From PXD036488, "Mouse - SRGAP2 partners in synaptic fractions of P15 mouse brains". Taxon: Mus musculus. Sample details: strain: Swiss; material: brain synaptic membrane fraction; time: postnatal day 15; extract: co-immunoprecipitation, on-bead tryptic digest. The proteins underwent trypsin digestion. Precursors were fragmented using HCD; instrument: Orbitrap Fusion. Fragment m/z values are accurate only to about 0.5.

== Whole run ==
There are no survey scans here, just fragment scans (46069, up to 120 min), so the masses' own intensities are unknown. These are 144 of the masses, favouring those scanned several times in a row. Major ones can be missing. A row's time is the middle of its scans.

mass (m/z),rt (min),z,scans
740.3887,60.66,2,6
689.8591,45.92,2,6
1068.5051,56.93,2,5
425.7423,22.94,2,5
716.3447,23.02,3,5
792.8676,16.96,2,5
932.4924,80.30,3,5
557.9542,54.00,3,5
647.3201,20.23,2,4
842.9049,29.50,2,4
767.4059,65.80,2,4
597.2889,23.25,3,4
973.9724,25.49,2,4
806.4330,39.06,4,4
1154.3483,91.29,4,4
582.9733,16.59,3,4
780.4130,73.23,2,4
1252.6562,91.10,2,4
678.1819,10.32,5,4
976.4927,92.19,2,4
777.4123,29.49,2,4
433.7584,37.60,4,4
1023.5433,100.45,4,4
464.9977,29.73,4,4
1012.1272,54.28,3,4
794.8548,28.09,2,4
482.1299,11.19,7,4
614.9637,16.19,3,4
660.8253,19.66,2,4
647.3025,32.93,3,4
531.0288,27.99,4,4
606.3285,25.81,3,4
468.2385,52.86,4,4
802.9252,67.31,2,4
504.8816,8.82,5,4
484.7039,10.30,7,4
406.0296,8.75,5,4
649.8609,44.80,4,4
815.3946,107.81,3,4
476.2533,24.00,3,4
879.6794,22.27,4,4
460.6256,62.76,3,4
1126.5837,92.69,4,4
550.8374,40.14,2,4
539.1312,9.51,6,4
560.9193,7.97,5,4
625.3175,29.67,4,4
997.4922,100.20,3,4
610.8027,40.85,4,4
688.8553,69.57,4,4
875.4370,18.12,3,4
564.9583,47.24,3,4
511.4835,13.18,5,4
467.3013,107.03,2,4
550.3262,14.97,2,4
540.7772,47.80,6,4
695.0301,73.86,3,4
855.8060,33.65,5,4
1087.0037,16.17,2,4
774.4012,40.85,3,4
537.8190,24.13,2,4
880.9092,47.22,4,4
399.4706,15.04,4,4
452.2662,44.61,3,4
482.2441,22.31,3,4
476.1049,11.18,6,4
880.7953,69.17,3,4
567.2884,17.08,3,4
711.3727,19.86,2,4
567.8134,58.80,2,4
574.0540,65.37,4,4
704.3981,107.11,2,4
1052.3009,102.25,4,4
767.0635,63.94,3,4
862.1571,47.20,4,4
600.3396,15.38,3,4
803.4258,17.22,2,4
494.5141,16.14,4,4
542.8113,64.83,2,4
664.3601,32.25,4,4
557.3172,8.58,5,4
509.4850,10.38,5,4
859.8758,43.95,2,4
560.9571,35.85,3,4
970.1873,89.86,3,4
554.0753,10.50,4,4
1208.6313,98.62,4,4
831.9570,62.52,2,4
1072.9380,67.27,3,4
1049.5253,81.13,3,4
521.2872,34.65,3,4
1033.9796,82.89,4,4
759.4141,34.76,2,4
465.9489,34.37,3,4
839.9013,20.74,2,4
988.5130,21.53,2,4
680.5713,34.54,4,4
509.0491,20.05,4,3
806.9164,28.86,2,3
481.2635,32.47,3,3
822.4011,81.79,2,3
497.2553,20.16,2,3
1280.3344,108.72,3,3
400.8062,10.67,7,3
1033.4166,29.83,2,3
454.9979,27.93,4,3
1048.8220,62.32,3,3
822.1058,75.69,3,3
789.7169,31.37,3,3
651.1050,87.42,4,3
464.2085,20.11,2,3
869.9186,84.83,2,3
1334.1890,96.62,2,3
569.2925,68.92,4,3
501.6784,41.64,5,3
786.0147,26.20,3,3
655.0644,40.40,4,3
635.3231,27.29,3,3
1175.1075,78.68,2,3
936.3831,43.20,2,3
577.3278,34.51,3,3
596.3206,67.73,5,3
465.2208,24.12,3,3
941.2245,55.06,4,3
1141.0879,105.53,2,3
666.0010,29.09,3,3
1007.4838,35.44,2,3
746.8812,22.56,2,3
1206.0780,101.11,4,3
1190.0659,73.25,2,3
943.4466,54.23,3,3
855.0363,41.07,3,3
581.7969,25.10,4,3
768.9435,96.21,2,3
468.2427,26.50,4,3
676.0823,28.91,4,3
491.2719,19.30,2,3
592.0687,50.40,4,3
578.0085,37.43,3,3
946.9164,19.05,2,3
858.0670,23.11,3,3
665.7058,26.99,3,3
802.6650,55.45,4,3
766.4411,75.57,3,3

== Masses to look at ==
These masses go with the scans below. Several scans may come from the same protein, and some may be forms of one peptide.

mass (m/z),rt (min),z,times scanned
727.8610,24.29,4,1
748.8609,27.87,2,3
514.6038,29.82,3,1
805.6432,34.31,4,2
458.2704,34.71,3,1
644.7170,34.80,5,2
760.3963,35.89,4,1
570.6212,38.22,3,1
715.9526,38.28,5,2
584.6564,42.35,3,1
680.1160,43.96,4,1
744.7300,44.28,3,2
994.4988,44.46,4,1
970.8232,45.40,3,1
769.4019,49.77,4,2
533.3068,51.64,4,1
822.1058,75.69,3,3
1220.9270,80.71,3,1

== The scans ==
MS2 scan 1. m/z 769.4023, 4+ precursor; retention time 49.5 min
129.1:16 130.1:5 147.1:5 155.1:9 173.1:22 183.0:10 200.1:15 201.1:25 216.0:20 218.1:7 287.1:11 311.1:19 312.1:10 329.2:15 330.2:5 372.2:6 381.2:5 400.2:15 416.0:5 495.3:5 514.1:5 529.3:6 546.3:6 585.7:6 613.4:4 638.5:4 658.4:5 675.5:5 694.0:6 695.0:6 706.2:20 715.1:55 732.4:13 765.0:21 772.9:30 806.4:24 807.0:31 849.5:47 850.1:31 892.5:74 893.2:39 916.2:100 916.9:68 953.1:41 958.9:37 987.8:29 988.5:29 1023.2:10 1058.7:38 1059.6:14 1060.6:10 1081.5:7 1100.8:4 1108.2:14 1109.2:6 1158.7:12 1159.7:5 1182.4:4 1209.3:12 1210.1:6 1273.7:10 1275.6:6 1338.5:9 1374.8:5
Fragment matches: 129.1 y1-H2O, 147.1 y1, 173.1 a2, 183.0 b2-H2O, 200.1 y2-H2O, 201.1 b2, 218.1 y2, 311.1 b3-H2O, 329.2 b3, 372.2 a4, 400.2 b4, 495.3 y9++, 546.3 y5, 638.5 y12++, 675.5 y6, 695.0 y13++, 706.2 y20+++, 732.4 y7, 765.0 precursor-H2O++++, 772.9 y22+++, 849.5 y24+++, 892.5 y25+++, 916.2 y26+++, 953.1 b27+++ or y27-H2O+++, 958.9 y18++ or y27+++, 987.8 y28+++, 1023.2 y19++, 1058.7 y20++, 1108.2 y21++, 1158.7 y22++ or b11, 1209.3 y23++, 1273.7 y24++, 1275.6 y12, 1338.5 y25++
Sequence: LSQAEETTVAQAKETVLSQAKEGELSQAK
Match probability: 0.99
Protein: A-kinase anchor protein 5 (Akap5, D3YVF0)

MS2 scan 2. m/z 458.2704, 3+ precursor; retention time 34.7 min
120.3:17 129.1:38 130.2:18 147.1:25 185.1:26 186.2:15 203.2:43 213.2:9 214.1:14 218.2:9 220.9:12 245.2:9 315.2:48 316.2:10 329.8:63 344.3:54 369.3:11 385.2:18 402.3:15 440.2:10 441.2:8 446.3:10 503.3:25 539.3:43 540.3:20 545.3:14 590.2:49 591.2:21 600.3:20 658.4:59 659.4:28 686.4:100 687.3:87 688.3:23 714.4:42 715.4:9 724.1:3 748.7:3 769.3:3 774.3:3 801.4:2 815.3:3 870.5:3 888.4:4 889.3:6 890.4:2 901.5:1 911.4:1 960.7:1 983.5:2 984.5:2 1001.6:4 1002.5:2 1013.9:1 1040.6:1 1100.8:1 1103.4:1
Fragment matches: 129.1 y1-H2O, 147.1 y1, 185.1 a2 or b3++, 213.2 b2, 218.2 y2, 315.2 y3, 344.3 y7++, 369.3 b3, 385.2 y4-NH3, 402.3 y4, 446.3 y9++, 503.3 y5, 539.3 b5, 540.3 b5 isotope, 590.2 y6, 591.2 y6 isotope, 686.4 b6, 870.5 b8
Sequence: VIRIGFPSTSPAK
Match probability: 0.99
Protein: CAP-Gly domain-containing linker protein 2 (Clip2, Q9Z0H8)

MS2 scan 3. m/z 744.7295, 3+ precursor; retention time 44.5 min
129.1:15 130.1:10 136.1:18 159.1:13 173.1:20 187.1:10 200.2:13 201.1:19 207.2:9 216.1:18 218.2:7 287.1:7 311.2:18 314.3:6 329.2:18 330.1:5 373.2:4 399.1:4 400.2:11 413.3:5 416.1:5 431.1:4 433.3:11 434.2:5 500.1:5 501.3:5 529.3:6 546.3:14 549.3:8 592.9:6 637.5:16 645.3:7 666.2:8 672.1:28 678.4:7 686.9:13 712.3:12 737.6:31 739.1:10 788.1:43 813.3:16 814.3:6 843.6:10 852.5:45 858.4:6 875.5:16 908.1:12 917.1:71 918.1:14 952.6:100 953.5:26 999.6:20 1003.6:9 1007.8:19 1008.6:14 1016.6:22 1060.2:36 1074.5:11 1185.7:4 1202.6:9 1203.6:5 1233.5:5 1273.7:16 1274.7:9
Against scan 1, this peptide measures about 842.41 Da lighter. The peaks in common include scan 1's b2, b3, b4, y2 and y5. Moved by the same mass, divided by the ion's charge: scan 1's y12 to 433.3 (y4 here), y20++ to 637.5 (y12++ here), y21++ to 686.9 (y13++ here), y23++ to 788.1 (y15++ here), y24++ to 852.5 (y16++ here).
Fragment matches: 129.1 y1-H2O, 173.1 a2, 200.2 y2-H2O, 201.1 b2, 218.2 y2, 311.2 b3-H2O, 329.2 b3, 400.2 b4, 416.1 y4-NH3, 433.3 y4, 546.3 y5, 592.9 y11-H2O++, 637.5 y12++, 645.3 y6, 686.9 y13++, 737.6 y14++, 739.1 precursor-H2O+++, 788.1 y15++, 852.5 y16++, 858.4 y8-NH3, 875.5 y8, 908.1 y17-H2O++, 917.1 y17++, 952.6 y18++, 1003.6 y9, 1016.6 y19++, 1060.2 y20++, 1074.5 y10, 1185.7 y11-NH3, 1202.6 y11, 1203.6 y11 isotope, 1273.7 y12, 1274.7 y12 isotope
Sequence: LSQAEETTVAQAKETVLSQAK
Match probability: 0.99
Protein: A-kinase anchor protein 5 (Akap5, D3YVF0)

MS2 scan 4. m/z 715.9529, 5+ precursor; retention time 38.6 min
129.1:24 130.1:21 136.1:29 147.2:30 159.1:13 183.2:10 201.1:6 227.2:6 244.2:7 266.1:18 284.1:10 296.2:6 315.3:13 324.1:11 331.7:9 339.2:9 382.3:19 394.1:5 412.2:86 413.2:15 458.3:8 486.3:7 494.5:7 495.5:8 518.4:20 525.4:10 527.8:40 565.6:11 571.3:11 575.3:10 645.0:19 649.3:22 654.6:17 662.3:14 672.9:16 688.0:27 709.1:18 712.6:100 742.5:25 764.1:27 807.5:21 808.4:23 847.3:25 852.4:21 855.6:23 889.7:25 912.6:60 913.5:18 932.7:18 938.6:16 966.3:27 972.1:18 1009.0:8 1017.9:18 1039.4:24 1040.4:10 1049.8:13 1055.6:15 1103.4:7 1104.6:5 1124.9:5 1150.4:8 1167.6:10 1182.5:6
Fragment matches: 129.1 y1-H2O, 136.1 immonium Y, 147.2 y1, 183.2 b2-H2O, 315.3 y3, 331.7 y6++, 339.2 b3-H2O, 382.3 y7++, 412.2 y4, 413.2 y4 isotope, 458.3 b4, 525.4 y5, 527.8 b14+++, 654.6 b17+++, 662.3 y6, 712.6 precursor-H2O^5, 808.4 y15++, 855.6 b15++, 912.6 b16++, 1124.9 b20++, 1182.5 b21++
Sequence: [Acetyl]-SARTPLPTVNERDTENHTSVDGYTETHIPPAK
Match probability: 0.98
Protein: Serine/threonine-protein kinase MARK1 (Mark1, Q8VHJ5)

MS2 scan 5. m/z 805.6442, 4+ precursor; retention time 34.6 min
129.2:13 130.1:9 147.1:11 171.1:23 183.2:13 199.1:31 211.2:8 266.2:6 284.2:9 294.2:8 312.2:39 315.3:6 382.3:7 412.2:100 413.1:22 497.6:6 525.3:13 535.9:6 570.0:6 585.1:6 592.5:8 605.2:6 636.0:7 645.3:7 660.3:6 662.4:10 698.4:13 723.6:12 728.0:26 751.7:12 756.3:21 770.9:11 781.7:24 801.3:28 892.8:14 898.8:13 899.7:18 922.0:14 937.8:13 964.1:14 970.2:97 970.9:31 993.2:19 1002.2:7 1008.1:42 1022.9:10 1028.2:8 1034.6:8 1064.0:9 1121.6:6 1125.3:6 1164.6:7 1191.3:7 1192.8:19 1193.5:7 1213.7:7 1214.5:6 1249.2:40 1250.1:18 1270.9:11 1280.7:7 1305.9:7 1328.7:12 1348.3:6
Compared with scan 4, the neutral mass is about 356.18 Da lighter. Shared peaks include scan 4's y1, y3, y4, y5, y6 and y7++.
Fragment matches: 129.2 y1-H2O, 147.1 y1, 171.1 a2, 199.1 b2, 284.2 a3, 294.2 b3-H2O, 312.2 b3, 315.3 y3, 382.3 y7++, 412.2 y4, 413.1 y4 isotope, 497.6 y9++, 525.3 y5, 585.1 y16+++, 645.3 y6-NH3, 662.4 y6, 723.6 b7, 801.3 precursor-H2O++++, 970.2 y26+++, 1008.1 y27+++, 1164.6 b21++, 1213.7 y11, 1214.5 y11 isotope, 1249.2 y22++, 1270.9 b23-H2O++, 1328.7 y12, 1348.3 b24++
Sequence: TPLPTVNERDTENHTSVDGYTETHIPPAK
Match probability: 0.99
Protein: Serine/threonine-protein kinase MARK1 (Mark1, Q8VHJ5)

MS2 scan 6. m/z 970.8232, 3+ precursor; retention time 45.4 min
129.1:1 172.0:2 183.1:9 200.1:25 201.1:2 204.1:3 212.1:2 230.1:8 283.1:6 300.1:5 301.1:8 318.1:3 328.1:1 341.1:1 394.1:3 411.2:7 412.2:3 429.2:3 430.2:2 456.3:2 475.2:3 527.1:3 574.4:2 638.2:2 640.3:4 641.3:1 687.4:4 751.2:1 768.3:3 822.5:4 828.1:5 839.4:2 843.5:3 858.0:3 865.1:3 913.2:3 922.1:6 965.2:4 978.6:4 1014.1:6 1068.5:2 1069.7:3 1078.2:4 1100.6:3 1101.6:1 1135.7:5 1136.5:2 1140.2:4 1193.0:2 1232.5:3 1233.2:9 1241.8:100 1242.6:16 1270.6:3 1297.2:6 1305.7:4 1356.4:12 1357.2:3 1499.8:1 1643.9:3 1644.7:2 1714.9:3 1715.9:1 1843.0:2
Fragment matches: 183.1 b2-NH3, 200.1 b2, 204.1 y2, 283.1 b3-H2O, 301.1 b3, 411.2 b4-H2O, 429.2 b4, 475.2 y4, 574.4 y5, 687.4 y6, 768.3 y7-H2O, 828.1 y24+++, 843.5 y8, 858.0 y17++, 913.2 y18-H2O++, 922.1 y18++, 978.6 y19++, 1014.1 y20++, 1068.5 b10, 1078.2 y21++, 1100.6 y10, 1101.6 y10 isotope, 1135.7 y22++, 1241.8 y24++, 1270.6 y12, 1305.7 y25++, 1356.4 y26++, 1499.8 y14, 1643.9 y16, 1644.7 y16 isotope, 1714.9 y17, 1715.9 y17 isotope, 1843.0 y18
Sequence: AQTQPDDQAIQAGSTQGLQEGVLVRDGK
Match probability: 0.99
Protein: A-kinase anchor protein 5 (Akap5, D3YVF0)

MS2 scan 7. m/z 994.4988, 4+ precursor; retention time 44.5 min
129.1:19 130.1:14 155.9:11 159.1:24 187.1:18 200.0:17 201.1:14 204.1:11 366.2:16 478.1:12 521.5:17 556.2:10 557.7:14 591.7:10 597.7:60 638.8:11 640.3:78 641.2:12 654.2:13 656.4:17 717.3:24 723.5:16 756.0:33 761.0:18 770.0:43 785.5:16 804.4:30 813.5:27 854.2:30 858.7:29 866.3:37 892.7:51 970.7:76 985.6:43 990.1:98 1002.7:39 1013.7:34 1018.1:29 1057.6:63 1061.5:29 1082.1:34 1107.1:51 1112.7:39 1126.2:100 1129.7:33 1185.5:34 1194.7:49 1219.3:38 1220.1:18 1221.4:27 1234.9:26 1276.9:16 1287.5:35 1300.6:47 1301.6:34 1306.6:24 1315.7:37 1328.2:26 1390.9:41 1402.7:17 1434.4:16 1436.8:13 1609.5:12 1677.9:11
Fragment matches: 187.1 a2, 521.5 b10++, 597.7 y12++, 640.3 y6, 641.2 y6 isotope, 770.0 b15++, 785.5 b23+++, 813.5 b16++ or y24+++, 858.7 y25+++, 892.7 y26+++, 970.7 y10 or b19++, 990.1 precursor-H2O++++, 1002.7 b29+++, 1018.1 y20++, 1057.6 y11, 1061.5 y21++, 1112.7 b33+++, 1126.2 y22++, 1185.5 b12, 1194.7 y12, 1219.3 y24++, 1234.9 b24++, 1287.5 y25++, 1300.6 b13, 1301.6 b13 isotope, 1390.9 b27++
Sequence: LTRQPTAEGSGSDTHSVESLTAQNLSLHSGTATPPLTGR
Match probability: 0.90
Protein: CAP-Gly domain-containing linker protein 2 (Clip2, Q9Z0H8)

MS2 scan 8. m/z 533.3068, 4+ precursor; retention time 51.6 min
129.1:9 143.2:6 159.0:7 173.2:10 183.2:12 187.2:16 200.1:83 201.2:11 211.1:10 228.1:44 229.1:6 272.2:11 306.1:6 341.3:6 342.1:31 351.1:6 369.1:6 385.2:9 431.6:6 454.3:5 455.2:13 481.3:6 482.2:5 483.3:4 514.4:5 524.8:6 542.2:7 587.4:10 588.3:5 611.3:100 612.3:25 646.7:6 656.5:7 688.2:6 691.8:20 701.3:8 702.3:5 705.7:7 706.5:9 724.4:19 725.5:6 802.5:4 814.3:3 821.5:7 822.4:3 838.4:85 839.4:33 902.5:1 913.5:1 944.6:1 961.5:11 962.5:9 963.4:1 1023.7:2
Fragment matches: nothing assigned
Sequence: unknown

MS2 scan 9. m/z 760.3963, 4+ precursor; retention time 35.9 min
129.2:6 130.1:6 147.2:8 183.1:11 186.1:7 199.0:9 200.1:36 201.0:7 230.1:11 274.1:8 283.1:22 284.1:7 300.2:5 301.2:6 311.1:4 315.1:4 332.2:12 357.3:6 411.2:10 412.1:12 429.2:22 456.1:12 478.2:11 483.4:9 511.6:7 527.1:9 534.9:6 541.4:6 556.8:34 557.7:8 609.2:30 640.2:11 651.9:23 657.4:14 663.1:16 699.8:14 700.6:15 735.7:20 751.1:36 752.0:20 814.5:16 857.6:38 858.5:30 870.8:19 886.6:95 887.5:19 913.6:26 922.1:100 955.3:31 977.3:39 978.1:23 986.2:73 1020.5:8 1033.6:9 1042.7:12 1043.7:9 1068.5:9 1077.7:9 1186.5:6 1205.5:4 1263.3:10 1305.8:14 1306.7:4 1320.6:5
Relative to scan 6, the neutral mass is about 128.11 Da heavier. Recurring here: scan 6's b2, b3, b4 and b10. Moved by the same mass, divided by the ion's charge: scan 6's y2 to 332.2 (y3 here), y17++ to 922.1 (y18++ here), y18++ to 986.2 (y19++ here), y19++ to 1042.7 (y20++ here), y24++ to 1305.8 (y25++ here).
Fragment matches: 129.2 y1-H2O, 130.1 y1-NH3, 147.2 y1, 183.1 b2-NH3, 200.1 b2, 283.1 b3-H2O, 301.2 b3, 315.1 y3-NH3, 332.2 y3, 411.2 b4-H2O, 412.1 b4-NH3, 429.2 b4, 534.9 b10++, 699.8 y13++, 814.5 y15++, 857.6 y16++, 870.8 y25+++, 886.6 y17++, 922.1 y18++, 955.3 b9, 977.3 y19-H2O++, 986.2 y19++, 1033.6 y20-H2O++, 1042.7 y20++, 1068.5 b10, 1305.8 y25++
Sequence: AQTQPDDQAIQAGSTQGLQEGVLVRDGKK
Match probability: 0.90
Protein: A-kinase anchor protein 5 (Akap5, D3YVF0)

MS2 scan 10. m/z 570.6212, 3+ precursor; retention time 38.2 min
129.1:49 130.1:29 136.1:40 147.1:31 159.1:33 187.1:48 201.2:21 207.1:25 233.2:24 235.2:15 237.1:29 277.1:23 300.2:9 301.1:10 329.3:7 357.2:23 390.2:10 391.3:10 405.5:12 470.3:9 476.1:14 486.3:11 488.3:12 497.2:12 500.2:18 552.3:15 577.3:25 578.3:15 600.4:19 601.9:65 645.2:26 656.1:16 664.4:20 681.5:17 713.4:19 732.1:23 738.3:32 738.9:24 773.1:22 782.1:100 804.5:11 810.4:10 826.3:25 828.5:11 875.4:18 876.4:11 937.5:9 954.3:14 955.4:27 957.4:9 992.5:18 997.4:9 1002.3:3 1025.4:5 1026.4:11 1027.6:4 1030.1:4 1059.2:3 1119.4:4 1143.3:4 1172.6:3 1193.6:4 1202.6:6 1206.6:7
Fragment matches: 129.1 y1-H2O, 147.1 y1, 207.1 a2, 235.2 b2, 357.2 y3, 486.3 y4, 600.4 y5, 713.4 y6, 738.3 y12++, 782.1 y13++, 828.5 y7, 957.4 y8, 997.4 b8, 1172.6 y10, 1206.6 b10-H2O
Sequence: FSFRSQEDLNEPIK
Match probability: 0.99
Protein: CLIP-associating protein 1 (Clasp1, Q80TV8)

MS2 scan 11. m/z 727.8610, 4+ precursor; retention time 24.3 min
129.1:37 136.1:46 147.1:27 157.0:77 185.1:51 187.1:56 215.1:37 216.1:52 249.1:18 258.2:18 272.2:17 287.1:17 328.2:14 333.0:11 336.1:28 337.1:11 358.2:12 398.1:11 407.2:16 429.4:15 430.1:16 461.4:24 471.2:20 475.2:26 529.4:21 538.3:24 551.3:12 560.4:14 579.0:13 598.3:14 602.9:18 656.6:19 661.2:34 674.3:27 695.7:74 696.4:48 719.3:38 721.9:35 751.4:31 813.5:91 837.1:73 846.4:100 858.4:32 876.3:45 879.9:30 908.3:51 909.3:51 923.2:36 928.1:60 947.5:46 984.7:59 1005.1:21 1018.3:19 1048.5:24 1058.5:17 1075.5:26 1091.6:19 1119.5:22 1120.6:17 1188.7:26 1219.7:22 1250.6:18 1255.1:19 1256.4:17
Fragment matches: 129.1 y1-H2O, 147.1 y1, 157.0 a2, 185.1 b2, 272.2 b3, 333.0 y3, 461.4 y4, 471.2 b5, 538.3 y10++, 661.2 b14++, 751.4 y22+++, 813.5 y24+++, 837.1 y25+++, 876.3 y8, 879.9 y26+++, 908.3 y17++, 947.5 y9, 1005.1 y19++, 1058.5 y10-NH3, 1075.5 y10, 1188.7 y11, 1219.7 y24++, 1255.1 y25++
Sequence: ALSQAGEATAGHPEEATVIQAESQAKEGK
Match probability: 0.99
Protein: A-kinase anchor protein 5 (Akap5, D3YVF0)

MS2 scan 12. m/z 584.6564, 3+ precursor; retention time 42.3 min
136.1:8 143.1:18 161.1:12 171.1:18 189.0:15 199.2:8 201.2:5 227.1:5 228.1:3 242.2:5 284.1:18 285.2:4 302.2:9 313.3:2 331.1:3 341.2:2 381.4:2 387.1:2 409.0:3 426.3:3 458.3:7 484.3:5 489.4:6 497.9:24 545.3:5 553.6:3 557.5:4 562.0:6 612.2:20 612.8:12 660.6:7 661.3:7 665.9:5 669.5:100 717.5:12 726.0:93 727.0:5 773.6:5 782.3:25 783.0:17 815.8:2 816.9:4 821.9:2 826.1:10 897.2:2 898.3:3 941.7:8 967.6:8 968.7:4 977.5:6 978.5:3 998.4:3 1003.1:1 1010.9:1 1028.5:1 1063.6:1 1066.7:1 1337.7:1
Fragment matches: 161.1 a2, 171.1 b2-H2O, 189.0 b2, 284.1 b3-H2O, 302.2 b3, 426.3 y4, 484.3 y13+++, 497.9 y9++, 562.0 y10++, 612.2 y11++ or b6-H2O, 669.5 y12++, 726.0 y13++, 773.6 y14-H2O++, 782.3 y14++ or y7-H2O, 816.9 y15-H2O++, 826.1 y15++, 977.5 y9-NH3, 978.5 y9-NH3 isotope, 1337.7 y12
Sequence: TSLLNTQPPRAFPGPR
Match probability: 0.99
Protein: CLIP-associating protein 1 (Clasp1, Q80TV8)

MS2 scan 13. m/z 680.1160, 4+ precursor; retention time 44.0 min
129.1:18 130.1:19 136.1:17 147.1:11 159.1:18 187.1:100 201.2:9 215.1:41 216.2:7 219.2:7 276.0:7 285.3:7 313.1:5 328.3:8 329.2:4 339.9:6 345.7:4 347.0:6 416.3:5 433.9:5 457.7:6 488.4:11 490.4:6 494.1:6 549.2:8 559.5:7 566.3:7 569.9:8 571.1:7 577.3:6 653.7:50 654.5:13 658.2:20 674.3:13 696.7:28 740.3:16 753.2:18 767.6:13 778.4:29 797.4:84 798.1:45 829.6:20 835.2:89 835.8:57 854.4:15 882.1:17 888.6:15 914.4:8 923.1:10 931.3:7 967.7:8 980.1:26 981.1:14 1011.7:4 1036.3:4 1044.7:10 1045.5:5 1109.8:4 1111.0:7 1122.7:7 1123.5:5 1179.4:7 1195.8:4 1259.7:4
Fragment matches: 129.1 y1-H2O, 130.1 y1-NH3, 147.1 y1, 187.1 a2, 215.1 b2, 328.3 b3, 347.0 y3, 457.7 y9++, 653.7 y20+++, 767.6 y16-H2O++, 778.4 y23+++, 797.4 y24+++, 835.2 y25+++, 914.4 y9, 980.1 y20++, 1044.7 y21++, 1195.8 y24++
Sequence: TILGNMEPPRGPPVSGAEPSRAVGTVK
Match probability: 0.90
Protein: non-specific serine/threonine protein kinase (Araf, E9Q0P8)

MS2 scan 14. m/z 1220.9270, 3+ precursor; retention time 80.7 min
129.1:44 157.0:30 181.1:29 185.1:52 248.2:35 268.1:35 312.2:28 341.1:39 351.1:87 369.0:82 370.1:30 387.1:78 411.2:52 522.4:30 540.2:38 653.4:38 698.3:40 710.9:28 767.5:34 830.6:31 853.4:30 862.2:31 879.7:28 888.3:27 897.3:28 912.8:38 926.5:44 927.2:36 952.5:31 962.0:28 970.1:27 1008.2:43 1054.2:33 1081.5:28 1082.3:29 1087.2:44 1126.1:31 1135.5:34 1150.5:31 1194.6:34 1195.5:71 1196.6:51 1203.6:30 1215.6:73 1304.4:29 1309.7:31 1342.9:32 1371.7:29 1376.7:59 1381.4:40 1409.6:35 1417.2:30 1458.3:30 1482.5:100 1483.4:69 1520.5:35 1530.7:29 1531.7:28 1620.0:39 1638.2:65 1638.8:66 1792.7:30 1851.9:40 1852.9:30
Fragment matches: 129.1 y1-H2O, 157.0 a2, 185.1 b2, 248.2 y2, 268.1 b3-H2O, 387.1 b4, 411.2 y3, 540.2 y4, 653.4 y5, 698.3 b7, 862.2 b15++, 926.5 y16++, 952.5 y8, 970.1 y17++, 1081.5 y9, 1126.1 y29+++, 1195.5 y10, 1196.6 y10 isotope, 1409.6 y12, 1482.5 y25++, 1530.7 y26-H2O++, 1638.2 y28++, 1851.9 y16, 1852.9 y16 isotope
Sequence: SPTTPVDPERQWNLTSPSEETLNEGEILEYTK
Match probability: 0.90
Protein: Calmodulin-regulated spectrin-associated protein 2 (Camsap2, Q8C1B1)

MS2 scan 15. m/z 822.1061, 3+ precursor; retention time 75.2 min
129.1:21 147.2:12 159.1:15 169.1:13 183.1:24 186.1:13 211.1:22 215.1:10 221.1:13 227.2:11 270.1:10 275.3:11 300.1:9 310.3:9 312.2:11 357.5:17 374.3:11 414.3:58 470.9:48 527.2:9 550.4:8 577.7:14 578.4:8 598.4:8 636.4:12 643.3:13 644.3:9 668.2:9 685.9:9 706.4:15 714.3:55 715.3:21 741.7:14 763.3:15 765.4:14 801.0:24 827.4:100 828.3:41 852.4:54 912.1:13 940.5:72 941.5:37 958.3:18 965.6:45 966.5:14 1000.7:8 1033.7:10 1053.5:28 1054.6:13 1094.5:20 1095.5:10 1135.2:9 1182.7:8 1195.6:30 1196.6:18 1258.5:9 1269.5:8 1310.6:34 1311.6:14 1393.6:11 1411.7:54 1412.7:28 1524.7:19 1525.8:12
Fragment matches: 147.2 y1, 275.3 y2, 374.3 y3, 414.3 b7++, 470.9 b8++, 527.2 b9++, 577.7 b10++, 598.4 y10++, 636.4 y5, 643.3 b5, 685.9 b12++, 706.4 y12++, 714.3 b6, 715.3 b6 isotope, 763.3 y13++, 765.4 y6, 827.4 b7, 828.3 b7 isotope, 852.4 y7, 940.5 b8, 941.5 b8 isotope, 965.6 y8, 966.5 y8 isotope, 1053.5 b9, 1054.6 b9 isotope, 1094.5 y9, 1195.6 y10, 1196.6 y10 isotope, 1269.5 b11, 1310.6 y11, 1311.6 y11 isotope, 1393.6 y12-H2O, 1411.7 y12, 1412.7 y12 isotope, 1524.7 y13, 1525.8 y13 isotope
Sequence: RM[Oxidation]EPIAIIITDTEISEFDVKK
Match probability: 0.99
Protein: A-kinase anchor protein 5 (Akap5, D3YVF0)

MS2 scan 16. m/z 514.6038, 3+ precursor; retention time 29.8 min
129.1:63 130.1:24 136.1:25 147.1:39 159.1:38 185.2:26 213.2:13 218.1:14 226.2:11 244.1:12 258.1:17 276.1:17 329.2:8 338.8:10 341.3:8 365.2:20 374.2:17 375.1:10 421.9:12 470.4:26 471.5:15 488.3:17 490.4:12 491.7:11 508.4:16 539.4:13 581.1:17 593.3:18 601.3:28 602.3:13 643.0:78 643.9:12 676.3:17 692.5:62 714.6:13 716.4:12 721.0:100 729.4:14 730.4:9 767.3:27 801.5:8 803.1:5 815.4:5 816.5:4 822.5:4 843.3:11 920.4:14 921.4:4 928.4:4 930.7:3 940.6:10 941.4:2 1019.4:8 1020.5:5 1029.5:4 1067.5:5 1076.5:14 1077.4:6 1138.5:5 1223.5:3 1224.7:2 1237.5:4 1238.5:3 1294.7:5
Fragment matches: 129.1 y1-H2O, 136.1 immonium Y, 147.1 y1, 159.1 b2, 218.1 y2, 258.1 b3, 329.2 a4, 338.8 b6++, 365.2 y3, 581.1 y5, 593.3 y10++, 643.0 y11++, 676.3 b6, 692.5 y12++, 721.0 y13++, 767.3 y7, 815.4 b8-NH3, 1029.5 y9
Sequence: TGVVRYVGETDFAK
Match probability: 0.99
Protein: CAP-Gly domain-containing linker protein 2 (Clip2, Q9Z0H8)

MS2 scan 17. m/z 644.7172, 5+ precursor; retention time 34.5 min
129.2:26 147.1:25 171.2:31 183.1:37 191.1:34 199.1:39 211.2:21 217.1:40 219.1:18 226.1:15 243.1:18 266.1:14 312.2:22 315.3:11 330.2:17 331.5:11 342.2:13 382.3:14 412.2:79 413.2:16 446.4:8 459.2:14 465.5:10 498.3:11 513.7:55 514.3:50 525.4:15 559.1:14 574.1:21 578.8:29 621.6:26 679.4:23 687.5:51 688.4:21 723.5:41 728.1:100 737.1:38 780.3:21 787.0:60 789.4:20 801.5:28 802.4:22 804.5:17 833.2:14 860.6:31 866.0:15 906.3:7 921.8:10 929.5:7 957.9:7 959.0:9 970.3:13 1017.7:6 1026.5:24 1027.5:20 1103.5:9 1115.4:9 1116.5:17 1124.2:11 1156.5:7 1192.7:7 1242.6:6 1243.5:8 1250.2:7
Same neutral mass as scan 5, at another charge and at about the same time. The peaks in common include that scan's b3, b7, y1, y3, y4, y5, y7++ and y26+++.
Fragment matches: 147.1 y1, 171.2 a2, 199.1 b2, 312.2 b3, 315.3 y3, 382.3 y7++, 412.2 y4, 413.2 y4 isotope, 525.4 y5, 578.8 y10++, 723.5 b7, 833.2 y22+++, 970.3 y26+++, 1156.5 y10
Sequence: TPLPTVNERDTENHTSVDGYTETHIPPAK
Match probability: 0.90
Protein: Serine/threonine-protein kinase MARK1 (Mark1, Q8VHJ5)

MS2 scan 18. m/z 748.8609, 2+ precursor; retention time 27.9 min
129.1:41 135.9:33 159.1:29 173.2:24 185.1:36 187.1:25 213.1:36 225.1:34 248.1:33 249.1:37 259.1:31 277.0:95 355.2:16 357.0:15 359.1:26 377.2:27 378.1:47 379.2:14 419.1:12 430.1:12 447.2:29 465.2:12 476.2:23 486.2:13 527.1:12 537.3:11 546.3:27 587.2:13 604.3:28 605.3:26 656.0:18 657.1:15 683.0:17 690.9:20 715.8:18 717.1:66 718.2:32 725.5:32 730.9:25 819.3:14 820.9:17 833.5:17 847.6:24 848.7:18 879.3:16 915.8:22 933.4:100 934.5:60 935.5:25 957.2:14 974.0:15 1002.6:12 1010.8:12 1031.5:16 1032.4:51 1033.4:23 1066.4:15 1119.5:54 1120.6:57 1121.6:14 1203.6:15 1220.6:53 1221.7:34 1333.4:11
Fragment matches: 129.1 y1-H2O, 248.1 y2, 249.1 a2, 277.0 b2, 359.1 y3-H2O or y6++, 377.2 y3, 378.1 b3, 379.2 b3 isotope, 447.2 b4-H2O, 465.2 b4, 476.2 y4, 546.3 b5-H2O, 587.2 y5-NH3, 604.3 y5, 933.4 y8, 934.5 y8 isotope, 1032.4 y9, 1033.4 y9 isotope, 1119.5 y10, 1120.6 b10, 1121.6 b10 isotope, 1220.6 y11, 1221.7 y11 isotope
Sequence: M[Oxidation]ETSVSEIQVETK
Match probability: 0.99
Protein: A-kinase anchor protein 5 (Akap5, D3YVF0)

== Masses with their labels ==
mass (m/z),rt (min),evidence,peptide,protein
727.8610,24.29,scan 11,ALSQAGEATAGHPEEATVIQAESQAKEGK,Akap5
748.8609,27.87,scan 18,M[Oxidation]ETSVSEIQVETK,Akap5
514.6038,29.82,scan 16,TGVVRYVGETDFAK,Clip2
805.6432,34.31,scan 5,TPLPTVNERDTENHTSVDGYTETHIPPAK,Mark1
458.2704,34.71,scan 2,VIRIGFPSTSPAK,Clip2
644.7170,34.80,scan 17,TPLPTVNERDTENHTSVDGYTETHIPPAK,Mark1
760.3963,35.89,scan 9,AQTQPDDQAIQAGSTQGLQEGVLVRDGKK,Akap5
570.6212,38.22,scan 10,FSFRSQEDLNEPIK,Clasp1
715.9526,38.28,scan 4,[Acetyl]-SARTPLPTVNERDTENHTSVDGYTETHIPPAK,Mark1
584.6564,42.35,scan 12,TSLLNTQPPRAFPGPR,Clasp1
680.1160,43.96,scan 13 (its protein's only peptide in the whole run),TILGNMEPPRGPPVSGAEPSRAVGTVK,Araf (rests on one peptide)
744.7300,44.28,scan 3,LSQAEETTVAQAKETVLSQAK,Akap5
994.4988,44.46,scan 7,LTRQPTAEGSGSDTHSVESLTAQNLSLHSGTATPPLTGR,Clip2
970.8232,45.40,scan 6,AQTQPDDQAIQAGSTQGLQEGVLVRDGK,Akap5
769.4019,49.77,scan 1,LSQAEETTVAQAKETVLSQAKEGELSQAK,Akap5
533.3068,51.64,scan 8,unknown,-
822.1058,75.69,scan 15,RM[Oxidation]EPIAIIITDTEISEFDVKK,Akap5
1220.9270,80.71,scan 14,SPTTPVDPERQWNLTSPSEETLNEGEILEYTK,Camsap2

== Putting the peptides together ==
- Scans 1, 3, 6, 9, 11, 15 and 18: 7 peptides of A-kinase anchor protein 5 (Akap5, D3YVF0). These scans cover residues 1-13, 158-186, 319-376 and 652-672 of its 745 residues.
- Scans 2, 7 and 16: 3 peptides of CAP-Gly domain-containing linker protein 2 (Clip2, Q9Z0H8). These scans cover residues 146-184, 233-246 and 286-298 of its 1047 residues.
- Scans 4, 5 and 17: 2 peptides of Serine/threonine-protein kinase MARK1 (Mark1, Q8VHJ5). These scans cover residues 2-33 of its 795 residues.
- Scans 10 and 12: 2 peptides of CLIP-associating protein 1 (Clasp1, Q80TV8). These scans cover residues 1189-1202 and 1242-1257 of its 1535 residues.